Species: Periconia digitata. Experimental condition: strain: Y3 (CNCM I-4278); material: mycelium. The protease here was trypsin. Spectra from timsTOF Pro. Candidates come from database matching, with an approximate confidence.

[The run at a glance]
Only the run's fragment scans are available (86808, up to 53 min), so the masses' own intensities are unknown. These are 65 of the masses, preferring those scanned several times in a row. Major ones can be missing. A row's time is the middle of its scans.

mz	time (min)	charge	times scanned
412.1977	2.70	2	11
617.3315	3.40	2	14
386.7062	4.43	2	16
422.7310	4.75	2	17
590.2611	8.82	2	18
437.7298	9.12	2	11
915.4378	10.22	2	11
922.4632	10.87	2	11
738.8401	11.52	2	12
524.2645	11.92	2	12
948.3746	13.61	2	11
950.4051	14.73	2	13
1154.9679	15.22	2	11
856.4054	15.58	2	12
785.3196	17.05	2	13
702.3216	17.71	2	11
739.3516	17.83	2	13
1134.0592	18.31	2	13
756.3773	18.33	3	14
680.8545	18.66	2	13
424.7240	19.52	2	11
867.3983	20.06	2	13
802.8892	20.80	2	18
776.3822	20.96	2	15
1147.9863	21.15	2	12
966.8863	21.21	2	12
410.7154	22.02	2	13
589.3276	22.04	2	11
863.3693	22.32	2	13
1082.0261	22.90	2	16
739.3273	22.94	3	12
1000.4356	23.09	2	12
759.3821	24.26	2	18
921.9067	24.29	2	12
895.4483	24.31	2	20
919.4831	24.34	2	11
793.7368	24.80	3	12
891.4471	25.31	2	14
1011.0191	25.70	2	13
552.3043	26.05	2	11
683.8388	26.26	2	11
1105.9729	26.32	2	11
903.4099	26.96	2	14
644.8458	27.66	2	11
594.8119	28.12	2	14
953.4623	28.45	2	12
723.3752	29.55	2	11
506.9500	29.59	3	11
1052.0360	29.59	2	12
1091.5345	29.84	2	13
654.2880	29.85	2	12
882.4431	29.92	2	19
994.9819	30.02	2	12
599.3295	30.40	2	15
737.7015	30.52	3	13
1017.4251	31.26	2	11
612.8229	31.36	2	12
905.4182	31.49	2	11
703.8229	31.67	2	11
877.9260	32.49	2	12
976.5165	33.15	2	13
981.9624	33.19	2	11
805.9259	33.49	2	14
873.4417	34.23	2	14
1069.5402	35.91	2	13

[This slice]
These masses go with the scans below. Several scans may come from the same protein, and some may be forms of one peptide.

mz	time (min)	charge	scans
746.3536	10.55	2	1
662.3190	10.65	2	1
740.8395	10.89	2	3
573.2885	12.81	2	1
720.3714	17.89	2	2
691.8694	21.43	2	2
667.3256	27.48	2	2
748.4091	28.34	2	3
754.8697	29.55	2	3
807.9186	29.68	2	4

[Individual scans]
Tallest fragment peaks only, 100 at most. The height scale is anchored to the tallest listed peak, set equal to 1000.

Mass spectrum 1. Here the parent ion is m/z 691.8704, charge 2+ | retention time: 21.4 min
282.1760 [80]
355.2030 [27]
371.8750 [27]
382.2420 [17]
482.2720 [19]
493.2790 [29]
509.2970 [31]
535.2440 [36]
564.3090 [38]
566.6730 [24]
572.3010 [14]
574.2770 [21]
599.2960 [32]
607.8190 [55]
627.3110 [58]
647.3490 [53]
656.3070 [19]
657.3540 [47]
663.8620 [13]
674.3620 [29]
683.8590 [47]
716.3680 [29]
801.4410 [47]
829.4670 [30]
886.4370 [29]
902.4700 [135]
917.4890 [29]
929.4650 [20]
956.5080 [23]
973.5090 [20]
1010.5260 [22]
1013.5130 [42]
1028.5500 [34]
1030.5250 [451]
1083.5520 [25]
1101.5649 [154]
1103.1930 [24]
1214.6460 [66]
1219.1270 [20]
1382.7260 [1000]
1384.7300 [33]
Sequence: APIAGATGFIEAHK (0.99)
From: PXA domain-containing protein (PDIGIT_LOCUS8484, A0A9W4XKX5)
Peak labels: 355.2030 = y(3), 801.4410 = y(7), 902.4700 = y(8), 973.5090 = y(9), 1030.5250 = y(10), 1101.5649 = y(11), 1214.6460 = y(12), 607.8190 = y(12)(2+), 282.1760 = b(3), 1028.5500 = b(11), 1013.5130 = y(10)-NH3, 1083.5520 = y(11)-H2O, 647.3490 = y(13)-H2O(2+), 564.3090 = b(7)-H2O, 1010.5260 = b(11)-H2O

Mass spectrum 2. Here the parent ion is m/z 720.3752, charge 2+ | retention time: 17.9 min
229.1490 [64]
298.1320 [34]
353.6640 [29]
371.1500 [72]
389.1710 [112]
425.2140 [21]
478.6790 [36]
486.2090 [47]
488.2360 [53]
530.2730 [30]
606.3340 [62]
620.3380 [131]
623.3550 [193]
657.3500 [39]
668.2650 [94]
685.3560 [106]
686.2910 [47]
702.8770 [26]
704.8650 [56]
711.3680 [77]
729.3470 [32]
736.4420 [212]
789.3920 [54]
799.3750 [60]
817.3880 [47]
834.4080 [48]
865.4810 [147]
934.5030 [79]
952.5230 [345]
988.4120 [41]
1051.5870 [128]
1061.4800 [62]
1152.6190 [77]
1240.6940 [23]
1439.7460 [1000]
Sequence: AESTVSELPTHIR (0.99)
From: PXA domain-containing protein (PDIGIT_LOCUS8484, A0A9W4XKX5)
Peak labels: 623.3550 = y(5), 736.4420 = y(6), 865.4810 = y(7), 952.5230 = y(8), 1051.5870 = y(9), 1152.6190 = y(10), 620.3380 = y(11)(2+), 389.1710 = b(4), 488.2360 = b(5), 817.3880 = b(8), 606.3340 = y(5)-NH3, 934.5030 = y(8)-H2O, 371.1500 = b(4)-H2O, 686.2910 = b(7)-H2O, 799.3750 = b(8)-H2O, 789.3920 = a(8), 711.3680 = precursor-H2O(2+), 1439.7460 = precursor

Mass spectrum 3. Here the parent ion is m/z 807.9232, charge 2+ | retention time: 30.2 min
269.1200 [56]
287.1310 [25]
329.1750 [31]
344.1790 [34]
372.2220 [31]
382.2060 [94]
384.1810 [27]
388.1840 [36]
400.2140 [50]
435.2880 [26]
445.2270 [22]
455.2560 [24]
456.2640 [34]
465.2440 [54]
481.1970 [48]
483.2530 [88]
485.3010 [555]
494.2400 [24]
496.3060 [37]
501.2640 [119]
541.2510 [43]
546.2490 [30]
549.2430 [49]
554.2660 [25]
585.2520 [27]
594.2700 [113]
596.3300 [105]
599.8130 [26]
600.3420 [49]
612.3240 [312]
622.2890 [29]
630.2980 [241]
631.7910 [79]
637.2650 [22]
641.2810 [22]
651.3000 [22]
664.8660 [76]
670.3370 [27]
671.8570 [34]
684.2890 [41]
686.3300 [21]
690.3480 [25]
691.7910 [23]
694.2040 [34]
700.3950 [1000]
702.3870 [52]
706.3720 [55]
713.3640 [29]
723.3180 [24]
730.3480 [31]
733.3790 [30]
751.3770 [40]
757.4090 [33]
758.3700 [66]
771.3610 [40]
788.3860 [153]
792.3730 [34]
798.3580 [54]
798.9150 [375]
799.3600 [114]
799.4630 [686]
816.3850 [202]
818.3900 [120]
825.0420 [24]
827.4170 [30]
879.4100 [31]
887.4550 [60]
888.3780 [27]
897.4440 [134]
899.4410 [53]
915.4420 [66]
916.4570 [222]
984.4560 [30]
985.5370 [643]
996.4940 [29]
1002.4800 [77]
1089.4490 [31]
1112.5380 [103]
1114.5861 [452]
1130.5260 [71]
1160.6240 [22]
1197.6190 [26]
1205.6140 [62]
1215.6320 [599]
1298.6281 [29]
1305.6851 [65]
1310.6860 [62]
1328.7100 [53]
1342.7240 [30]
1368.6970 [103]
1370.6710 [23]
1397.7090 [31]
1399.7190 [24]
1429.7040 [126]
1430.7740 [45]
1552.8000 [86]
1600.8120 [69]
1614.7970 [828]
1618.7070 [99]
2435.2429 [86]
Sequence: ANTLTEWVSQPAVAK (0.99)
From: DNA replication licensing factor MCM2 (PDIGIT_LOCUS8005, A0A9W4UHE9)
Peak labels: 485.3010 = y(5), 700.3950 = y(7), 799.4630 = y(8), 985.5370 = y(9), 1114.5861 = y(10), 1215.6320 = y(11), 1328.7100 = y(12), 664.8660 = y(12)(2+), 287.1310 = b(3), 400.2140 = b(4), 501.2640 = b(5), 630.2980 = b(6), 816.3850 = b(7), 915.4420 = b(8), 1002.4800 = b(9), 1130.5260 = b(10), 1298.6281 = b(12), 1397.7090 = b(13), 596.3300 = y(6)-NH3, 1197.6190 = y(11)-H2O, 599.8130 = y(11)-NH3(2+), 1310.6860 = y(12)-H2O, 706.3720 = y(13)-H2O(2+), 269.1200 = b(3)-H2O, 382.2060 = b(4)-H2O, 483.2530 = b(5)-H2O, 798.3580 = b(7)-H2O, 799.3600 = b(7)-NH3, 897.4440 = b(8)-H2O, 984.4560 = b(9)-H2O, 1112.5380 = b(10)-H2O, 372.2220 = a(4), 788.3860 = a(7), 887.4550 = a(8), 798.9150 = precursor-H2O(2+), 344.1790 = LTE internal, 445.2270 = TLTE internal

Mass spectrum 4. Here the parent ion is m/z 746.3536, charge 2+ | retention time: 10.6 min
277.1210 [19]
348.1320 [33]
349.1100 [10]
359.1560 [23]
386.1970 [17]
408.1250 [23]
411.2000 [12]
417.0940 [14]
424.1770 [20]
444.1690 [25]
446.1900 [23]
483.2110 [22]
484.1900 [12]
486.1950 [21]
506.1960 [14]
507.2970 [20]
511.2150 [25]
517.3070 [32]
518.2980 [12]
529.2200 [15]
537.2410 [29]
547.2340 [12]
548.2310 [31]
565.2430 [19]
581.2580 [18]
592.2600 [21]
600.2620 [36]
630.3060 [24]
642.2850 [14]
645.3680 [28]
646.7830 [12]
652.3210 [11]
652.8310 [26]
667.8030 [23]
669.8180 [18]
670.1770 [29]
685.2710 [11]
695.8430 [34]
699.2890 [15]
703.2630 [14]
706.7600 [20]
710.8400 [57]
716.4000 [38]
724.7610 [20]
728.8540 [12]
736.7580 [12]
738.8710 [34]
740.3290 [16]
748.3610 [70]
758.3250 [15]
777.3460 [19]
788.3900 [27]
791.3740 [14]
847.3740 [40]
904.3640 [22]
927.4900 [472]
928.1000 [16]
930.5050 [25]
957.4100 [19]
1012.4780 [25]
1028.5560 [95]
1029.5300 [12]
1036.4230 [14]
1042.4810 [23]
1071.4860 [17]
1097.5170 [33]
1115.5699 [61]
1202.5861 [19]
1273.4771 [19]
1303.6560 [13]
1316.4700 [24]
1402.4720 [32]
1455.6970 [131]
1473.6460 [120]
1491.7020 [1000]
Sequence: TSTSSTPNAQIQTR (0.90)
From: PXA domain-containing protein (PDIGIT_LOCUS8484, A0A9W4XKX5)
Peak labels: 517.3070 = y(4), 645.3680 = y(5), 716.4000 = y(6), 927.4900 = y(8), 1028.5560 = y(9), 1115.5699 = y(10), 1202.5861 = y(11), 1303.6560 = y(12), 652.3210 = y(12)(2+), 695.8430 = y(13)(2+), 565.2430 = b(6), 847.3740 = b(9), 359.1560 = b(4)-H2O, 446.1900 = b(5)-H2O, 547.2340 = b(6)-H2O, 758.3250 = b(8)-H2O, 957.4100 = b(10)-H2O, 1071.4860 = b(11)-NH3

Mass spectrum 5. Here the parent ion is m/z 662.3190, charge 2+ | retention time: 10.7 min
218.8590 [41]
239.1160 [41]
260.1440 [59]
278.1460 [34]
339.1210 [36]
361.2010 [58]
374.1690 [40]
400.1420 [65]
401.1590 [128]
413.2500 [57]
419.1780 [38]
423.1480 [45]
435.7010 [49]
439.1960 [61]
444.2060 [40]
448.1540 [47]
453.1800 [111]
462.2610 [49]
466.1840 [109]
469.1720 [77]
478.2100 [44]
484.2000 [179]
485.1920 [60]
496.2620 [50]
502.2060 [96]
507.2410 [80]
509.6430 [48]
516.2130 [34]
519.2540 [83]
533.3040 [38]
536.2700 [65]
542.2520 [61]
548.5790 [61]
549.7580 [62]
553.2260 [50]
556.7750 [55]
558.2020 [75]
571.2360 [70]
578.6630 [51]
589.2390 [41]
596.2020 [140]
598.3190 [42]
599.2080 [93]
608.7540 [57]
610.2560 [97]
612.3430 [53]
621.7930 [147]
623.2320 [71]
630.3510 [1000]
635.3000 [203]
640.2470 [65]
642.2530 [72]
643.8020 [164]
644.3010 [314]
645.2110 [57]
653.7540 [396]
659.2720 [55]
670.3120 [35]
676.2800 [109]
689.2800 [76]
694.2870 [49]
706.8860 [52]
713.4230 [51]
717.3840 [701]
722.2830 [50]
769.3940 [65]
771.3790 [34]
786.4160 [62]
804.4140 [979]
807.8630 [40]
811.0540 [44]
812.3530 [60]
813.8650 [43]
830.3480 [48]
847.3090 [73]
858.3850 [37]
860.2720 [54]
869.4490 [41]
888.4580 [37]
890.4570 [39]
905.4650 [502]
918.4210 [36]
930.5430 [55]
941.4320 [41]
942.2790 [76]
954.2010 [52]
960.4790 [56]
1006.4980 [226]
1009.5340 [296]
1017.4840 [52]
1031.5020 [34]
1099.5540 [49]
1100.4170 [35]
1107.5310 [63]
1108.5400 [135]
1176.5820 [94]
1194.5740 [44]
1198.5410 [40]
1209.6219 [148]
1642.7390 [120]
Sequence: ESTTTSSPASISR (0.99)
From: PXA domain-containing protein (PDIGIT_LOCUS8484, A0A9W4XKX5)
Peak labels: 462.2610 = y(4), 533.3040 = y(5), 630.3510 = y(6), 717.3840 = y(7), 804.4140 = y(8), 905.4650 = y(9), 1006.4980 = y(10), 1194.5740 = y(12), 419.1780 = b(4), 694.2870 = b(7), 612.3430 = y(6)-H2O, 786.4160 = y(8)-H2O, 888.4580 = y(9)-NH3, 1176.5820 = y(12)-H2O, 401.1590 = b(4)-H2O, 502.2060 = b(5)-H2O, 589.2390 = b(6)-H2O, 676.2800 = b(7)-H2O

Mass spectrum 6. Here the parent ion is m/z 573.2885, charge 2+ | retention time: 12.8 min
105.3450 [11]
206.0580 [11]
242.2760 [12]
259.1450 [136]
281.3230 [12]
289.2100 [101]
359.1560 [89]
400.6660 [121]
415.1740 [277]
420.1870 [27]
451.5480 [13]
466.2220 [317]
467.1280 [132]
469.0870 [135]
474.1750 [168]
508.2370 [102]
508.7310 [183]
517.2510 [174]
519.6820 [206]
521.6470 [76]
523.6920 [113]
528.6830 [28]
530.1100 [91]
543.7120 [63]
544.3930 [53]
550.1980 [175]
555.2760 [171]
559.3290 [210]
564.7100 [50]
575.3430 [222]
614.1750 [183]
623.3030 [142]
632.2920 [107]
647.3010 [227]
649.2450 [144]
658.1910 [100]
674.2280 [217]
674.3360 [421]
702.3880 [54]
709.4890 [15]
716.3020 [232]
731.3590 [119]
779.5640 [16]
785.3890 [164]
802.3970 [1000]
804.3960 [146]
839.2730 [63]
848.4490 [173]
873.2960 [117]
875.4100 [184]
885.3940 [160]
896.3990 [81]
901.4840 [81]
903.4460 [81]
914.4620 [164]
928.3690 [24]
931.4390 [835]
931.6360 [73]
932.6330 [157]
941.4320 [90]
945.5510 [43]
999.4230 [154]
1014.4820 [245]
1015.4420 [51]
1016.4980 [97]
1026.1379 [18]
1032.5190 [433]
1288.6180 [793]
Sequence: LTEQDEAAIR (0.50) / another sequence or form (0.50)
From: DNA replication licensing factor MCM2 (PDIGIT_LOCUS8005, A0A9W4UHE9), if the peptide is right
Peak labels: 674.3360 = y(6), 802.3970 = y(7), 931.4390 = y(8), 466.2220 = y(8)(2+), 716.3020 = b(6), 1014.4820 = y(9)-H2O, 508.2370 = y(9)-NH3(2+), 474.1750 = TEQD internal

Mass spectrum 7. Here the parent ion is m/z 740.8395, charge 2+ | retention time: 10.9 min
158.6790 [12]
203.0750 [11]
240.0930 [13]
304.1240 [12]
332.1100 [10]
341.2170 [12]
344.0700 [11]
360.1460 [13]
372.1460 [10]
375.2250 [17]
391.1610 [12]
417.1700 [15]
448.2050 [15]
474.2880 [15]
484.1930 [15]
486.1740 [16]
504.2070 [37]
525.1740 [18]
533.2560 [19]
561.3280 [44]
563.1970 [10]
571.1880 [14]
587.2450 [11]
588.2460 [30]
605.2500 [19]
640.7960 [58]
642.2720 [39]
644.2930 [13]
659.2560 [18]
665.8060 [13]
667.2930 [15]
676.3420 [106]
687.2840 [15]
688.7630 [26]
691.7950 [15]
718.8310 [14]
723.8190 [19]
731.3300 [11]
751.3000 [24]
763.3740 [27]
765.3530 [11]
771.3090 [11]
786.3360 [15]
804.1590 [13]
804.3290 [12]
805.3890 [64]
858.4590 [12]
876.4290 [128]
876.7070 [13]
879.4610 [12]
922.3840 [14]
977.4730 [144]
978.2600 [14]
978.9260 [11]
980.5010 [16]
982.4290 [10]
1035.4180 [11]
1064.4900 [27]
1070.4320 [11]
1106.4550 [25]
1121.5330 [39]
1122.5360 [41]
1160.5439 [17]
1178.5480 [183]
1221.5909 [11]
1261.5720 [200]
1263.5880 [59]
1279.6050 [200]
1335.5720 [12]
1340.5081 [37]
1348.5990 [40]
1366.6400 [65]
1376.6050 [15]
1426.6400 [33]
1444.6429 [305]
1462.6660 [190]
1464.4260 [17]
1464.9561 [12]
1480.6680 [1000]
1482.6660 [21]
Sequence: NSTGGSTAEDSVEVK (0.99)
From: PXA domain-containing protein (PDIGIT_LOCUS8484, A0A9W4XKX5)
Peak labels: 375.2250 = y(3), 474.2880 = y(4), 561.3280 = y(5), 676.3420 = y(6), 805.3890 = y(7), 876.4290 = y(8), 977.4730 = y(9), 1064.4900 = y(10), 1121.5330 = y(11), 1178.5480 = y(12), 1279.6050 = y(13), 1366.6400 = y(14), 360.1460 = b(4), 417.1700 = b(5), 504.2070 = b(6), 605.2500 = b(7), 1106.4550 = b(12), 1160.5439 = y(12)-H2O, 1261.5720 = y(13)-H2O, 1348.5990 = y(14)-H2O, 587.2450 = b(7)-H2O, 659.2560 = b(8)-NH3, 1480.6680 = precursor, 332.1100 = EDS internal, 1122.5360 = y(11) M+1

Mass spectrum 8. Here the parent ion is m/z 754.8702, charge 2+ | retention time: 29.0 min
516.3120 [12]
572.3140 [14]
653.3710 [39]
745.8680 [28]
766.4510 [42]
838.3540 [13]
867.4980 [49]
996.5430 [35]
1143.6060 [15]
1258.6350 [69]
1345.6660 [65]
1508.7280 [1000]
Sequence: YSDFETLHEVLR (0.99)
From: PXA domain-containing protein (PDIGIT_LOCUS8484, A0A9W4XKX5)
Peak labels: 516.3120 = y(4), 653.3710 = y(5), 766.4510 = y(6), 867.4980 = y(7), 996.5430 = y(8), 1143.6060 = y(9), 572.3140 = y(9)(2+), 1258.6350 = y(10), 1345.6660 = y(11), 838.3540 = b(7)-H2O, 745.8680 = precursor-H2O(2+), 1508.7280 = precursor

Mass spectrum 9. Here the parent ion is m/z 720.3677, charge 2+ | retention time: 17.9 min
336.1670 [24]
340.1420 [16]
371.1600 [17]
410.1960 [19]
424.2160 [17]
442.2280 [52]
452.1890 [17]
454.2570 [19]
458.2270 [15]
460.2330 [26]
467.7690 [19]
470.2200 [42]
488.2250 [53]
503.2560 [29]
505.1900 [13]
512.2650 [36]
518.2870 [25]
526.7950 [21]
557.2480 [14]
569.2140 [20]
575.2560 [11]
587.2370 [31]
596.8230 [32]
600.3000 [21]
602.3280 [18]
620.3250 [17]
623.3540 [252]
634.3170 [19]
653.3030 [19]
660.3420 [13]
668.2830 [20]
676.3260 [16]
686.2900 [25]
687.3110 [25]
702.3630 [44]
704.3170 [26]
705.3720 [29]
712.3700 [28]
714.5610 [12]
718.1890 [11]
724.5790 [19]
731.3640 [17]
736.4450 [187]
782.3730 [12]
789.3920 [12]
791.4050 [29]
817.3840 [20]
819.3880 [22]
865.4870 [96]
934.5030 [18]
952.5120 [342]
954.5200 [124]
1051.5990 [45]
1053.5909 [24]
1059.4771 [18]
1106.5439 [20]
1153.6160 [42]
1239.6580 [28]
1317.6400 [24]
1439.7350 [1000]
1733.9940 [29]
The same precursor as scan 2 and at about the same time. Recurring here: scan 2's b(5), b(8), y(5), y(6), y(7), y(8), y(9) and y(11)(2+).
Sequence: AESTVSELPTHIR (0.99)
From: PXA domain-containing protein (PDIGIT_LOCUS8484, A0A9W4XKX5)
Peak labels: 623.3540 = y(5), 736.4450 = y(6), 865.4870 = y(7), 952.5120 = y(8), 1051.5990 = y(9), 1239.6580 = y(11), 620.3250 = y(11)(2+), 488.2250 = b(5), 575.2560 = b(6), 704.3170 = b(7), 817.3840 = b(8), 934.5030 = y(8)-H2O, 371.1600 = b(4)-H2O, 470.2200 = b(5)-H2O, 557.2480 = b(6)-H2O, 686.2900 = b(7)-H2O, 460.2330 = a(5), 789.3920 = a(8), 1439.7350 = precursor

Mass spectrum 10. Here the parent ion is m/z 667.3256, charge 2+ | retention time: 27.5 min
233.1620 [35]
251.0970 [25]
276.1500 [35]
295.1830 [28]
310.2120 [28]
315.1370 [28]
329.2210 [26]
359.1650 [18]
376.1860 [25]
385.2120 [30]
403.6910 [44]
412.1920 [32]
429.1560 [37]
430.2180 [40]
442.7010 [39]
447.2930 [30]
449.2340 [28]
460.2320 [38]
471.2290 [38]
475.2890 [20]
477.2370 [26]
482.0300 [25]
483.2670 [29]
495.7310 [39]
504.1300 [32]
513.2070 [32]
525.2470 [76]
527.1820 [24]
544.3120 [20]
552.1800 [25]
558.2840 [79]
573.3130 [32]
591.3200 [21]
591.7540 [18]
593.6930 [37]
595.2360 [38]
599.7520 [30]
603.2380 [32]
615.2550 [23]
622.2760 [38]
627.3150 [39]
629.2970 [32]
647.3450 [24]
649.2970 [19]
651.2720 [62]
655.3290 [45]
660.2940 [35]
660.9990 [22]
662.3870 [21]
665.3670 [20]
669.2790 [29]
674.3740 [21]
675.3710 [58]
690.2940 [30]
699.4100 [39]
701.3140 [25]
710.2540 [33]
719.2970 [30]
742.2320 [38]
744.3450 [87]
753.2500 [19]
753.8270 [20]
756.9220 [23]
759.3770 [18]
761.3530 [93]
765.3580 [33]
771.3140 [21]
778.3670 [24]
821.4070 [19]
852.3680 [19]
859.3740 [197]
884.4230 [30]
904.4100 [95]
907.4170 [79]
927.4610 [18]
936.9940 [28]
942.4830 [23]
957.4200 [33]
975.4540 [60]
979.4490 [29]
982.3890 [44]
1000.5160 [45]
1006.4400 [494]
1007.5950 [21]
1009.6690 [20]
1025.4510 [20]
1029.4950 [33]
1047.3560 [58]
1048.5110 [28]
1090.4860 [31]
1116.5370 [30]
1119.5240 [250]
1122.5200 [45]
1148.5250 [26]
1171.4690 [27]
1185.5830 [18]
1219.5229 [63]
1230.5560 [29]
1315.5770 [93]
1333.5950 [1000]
Sequence: LTIFDDAQPGEK (0.90)
From: PXA domain-containing protein (PDIGIT_LOCUS8484, A0A9W4XKX5)
Peak labels: 276.1500 = y(2), 558.2840 = y(5), 744.3450 = y(7), 859.3740 = y(8), 1006.4400 = y(9), 1119.5240 = y(10), 475.2890 = b(4), 310.2120 = b(3)-H2O, 447.2930 = a(4), 376.1860 = IFD internal

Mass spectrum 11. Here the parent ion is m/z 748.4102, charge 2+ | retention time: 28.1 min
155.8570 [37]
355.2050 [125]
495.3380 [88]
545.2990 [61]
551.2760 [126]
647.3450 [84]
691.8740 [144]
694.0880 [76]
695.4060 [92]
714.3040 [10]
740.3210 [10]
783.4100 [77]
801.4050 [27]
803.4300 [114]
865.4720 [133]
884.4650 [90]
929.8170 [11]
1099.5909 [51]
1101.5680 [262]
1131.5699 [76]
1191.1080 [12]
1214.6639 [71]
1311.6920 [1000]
Relative to scan 1, this peptide measures about 113.08 Da heavier. Recurring here: scan 1's y(3), y(11) and y(12).
Sequence: IAPIAGATGFIEAHK (0.90)
From: PXA domain-containing protein (PDIGIT_LOCUS8484, A0A9W4XKX5)
Peak labels: 355.2050 = y(3), 1101.5680 = y(11), 1214.6639 = y(12), 1311.6920 = y(13), 691.8740 = y(14)(2+), 695.4060 = b(8), 783.4100 = y(7)-H2O, 884.4650 = y(8)-H2O, 647.3450 = y(13)-H2O(2+)

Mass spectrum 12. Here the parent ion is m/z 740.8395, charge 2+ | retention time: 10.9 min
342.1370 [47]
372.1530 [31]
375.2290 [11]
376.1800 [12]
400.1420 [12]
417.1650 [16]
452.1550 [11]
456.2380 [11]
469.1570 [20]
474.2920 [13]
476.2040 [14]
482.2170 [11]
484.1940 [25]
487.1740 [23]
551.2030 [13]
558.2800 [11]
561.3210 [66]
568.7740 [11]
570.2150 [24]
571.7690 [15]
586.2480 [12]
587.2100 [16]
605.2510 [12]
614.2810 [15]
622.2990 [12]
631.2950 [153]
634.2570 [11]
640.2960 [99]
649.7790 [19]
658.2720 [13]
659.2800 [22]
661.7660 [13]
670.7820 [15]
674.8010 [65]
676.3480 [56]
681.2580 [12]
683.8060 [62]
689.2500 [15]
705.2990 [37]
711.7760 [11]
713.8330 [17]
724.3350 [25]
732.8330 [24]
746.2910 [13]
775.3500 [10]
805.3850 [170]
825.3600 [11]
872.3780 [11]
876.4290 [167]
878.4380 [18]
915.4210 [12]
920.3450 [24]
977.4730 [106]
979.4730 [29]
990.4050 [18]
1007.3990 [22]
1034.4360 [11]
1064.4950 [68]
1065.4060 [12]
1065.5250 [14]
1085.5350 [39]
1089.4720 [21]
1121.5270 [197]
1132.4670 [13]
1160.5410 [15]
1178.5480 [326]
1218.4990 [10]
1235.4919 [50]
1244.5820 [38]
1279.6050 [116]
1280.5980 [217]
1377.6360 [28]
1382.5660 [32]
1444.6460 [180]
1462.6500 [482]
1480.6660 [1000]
The same precursor as scan 7 and at about the same time. Recurring here: scan 7's y(6), y(7), y(8), y(9), y(10), y(11), y(12) and y(13).
Sequence: NSTGGSTAEDSVEVK (0.99)
From: PXA domain-containing protein (PDIGIT_LOCUS8484, A0A9W4XKX5)
Peak labels: 375.2290 = y(3), 474.2920 = y(4), 561.3210 = y(5), 676.3480 = y(6), 805.3850 = y(7), 876.4290 = y(8), 977.4730 = y(9), 1064.4950 = y(10), 1121.5270 = y(11), 1178.5480 = y(12), 1279.6050 = y(13), 640.2960 = y(13)(2+), 417.1650 = b(5), 605.2510 = b(7), 920.3450 = b(10), 1007.3990 = b(11), 1235.4919 = b(13), 1160.5410 = y(12)-H2O, 631.2950 = y(13)-H2O(2+), 342.1370 = b(4)-H2O, 400.1420 = b(5)-NH3, 487.1740 = b(6)-NH3, 658.2720 = b(8)-H2O, 1218.4990 = b(13)-NH3, 1480.6660 = precursor

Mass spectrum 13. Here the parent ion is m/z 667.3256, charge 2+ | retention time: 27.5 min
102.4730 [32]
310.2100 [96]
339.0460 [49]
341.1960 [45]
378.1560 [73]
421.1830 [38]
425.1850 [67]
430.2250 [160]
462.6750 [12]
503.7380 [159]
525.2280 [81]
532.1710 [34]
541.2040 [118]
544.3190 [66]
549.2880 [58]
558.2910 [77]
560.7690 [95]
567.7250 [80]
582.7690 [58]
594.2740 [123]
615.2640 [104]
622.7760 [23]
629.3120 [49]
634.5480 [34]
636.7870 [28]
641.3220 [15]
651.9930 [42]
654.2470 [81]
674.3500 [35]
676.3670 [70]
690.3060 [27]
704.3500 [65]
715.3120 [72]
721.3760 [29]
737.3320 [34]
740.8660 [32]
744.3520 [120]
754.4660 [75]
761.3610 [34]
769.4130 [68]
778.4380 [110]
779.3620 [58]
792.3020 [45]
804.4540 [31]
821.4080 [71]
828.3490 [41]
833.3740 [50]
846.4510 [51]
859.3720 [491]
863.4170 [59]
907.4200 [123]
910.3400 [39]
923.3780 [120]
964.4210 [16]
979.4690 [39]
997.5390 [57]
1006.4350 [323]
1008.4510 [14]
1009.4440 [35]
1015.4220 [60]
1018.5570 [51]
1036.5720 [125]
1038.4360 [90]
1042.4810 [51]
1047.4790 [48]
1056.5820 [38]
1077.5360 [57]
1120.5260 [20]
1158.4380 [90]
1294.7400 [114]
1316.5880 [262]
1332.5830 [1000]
The same precursor as scan 10 and at about the same time. Shared peaks include scan 10's y(5), y(7), y(8) and y(9).
Sequence: LTIFDDAQPGEK (0.80) / another sequence or form (0.20)
From: PXA domain-containing protein (PDIGIT_LOCUS8484, A0A9W4XKX5), if the peptide is right
Peak labels: 430.2250 = y(4), 558.2910 = y(5), 629.3120 = y(6), 744.3520 = y(7), 859.3720 = y(8), 1006.4350 = y(9), 421.1830 = y(8)-H2O(2+), 310.2100 = b(3)-H2O

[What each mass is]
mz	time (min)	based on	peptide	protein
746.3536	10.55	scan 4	TSTSSTPNAQIQTR	PXA domain-containing protein (A0A9W4XKX5)
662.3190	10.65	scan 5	ESTTTSSPASISR	PXA domain-containing protein (A0A9W4XKX5)
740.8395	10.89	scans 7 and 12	NSTGGSTAEDSVEVK	PXA domain-containing protein (A0A9W4XKX5)
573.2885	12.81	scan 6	LTEQDEAAIR (uncertain)	DNA replication licensing factor MCM2 (A0A9W4UHE9), if the peptide is right
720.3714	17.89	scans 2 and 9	AESTVSELPTHIR	PXA domain-containing protein (A0A9W4XKX5)
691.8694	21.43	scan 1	APIAGATGFIEAHK	PXA domain-containing protein (A0A9W4XKX5)
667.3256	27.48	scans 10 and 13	LTIFDDAQPGEK	PXA domain-containing protein (A0A9W4XKX5)
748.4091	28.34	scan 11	IAPIAGATGFIEAHK	PXA domain-containing protein (A0A9W4XKX5)
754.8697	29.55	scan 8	YSDFETLHEVLR	PXA domain-containing protein (A0A9W4XKX5)
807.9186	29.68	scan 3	ANTLTEWVSQPAVAK	DNA replication licensing factor MCM2 (A0A9W4UHE9)

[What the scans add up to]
- Scans 1, 2, 4, 5, 7, 8, 9, 10, 11 and 12: 8 peptides of PXA domain-containing protein (PDIGIT_LOCUS8484, A0A9W4XKX5). These scans cover residues 394-408, 554-565, 596-607, 609-623, 731-757 and 761-773 of its 1097 residues. Scan 13 may belong here too.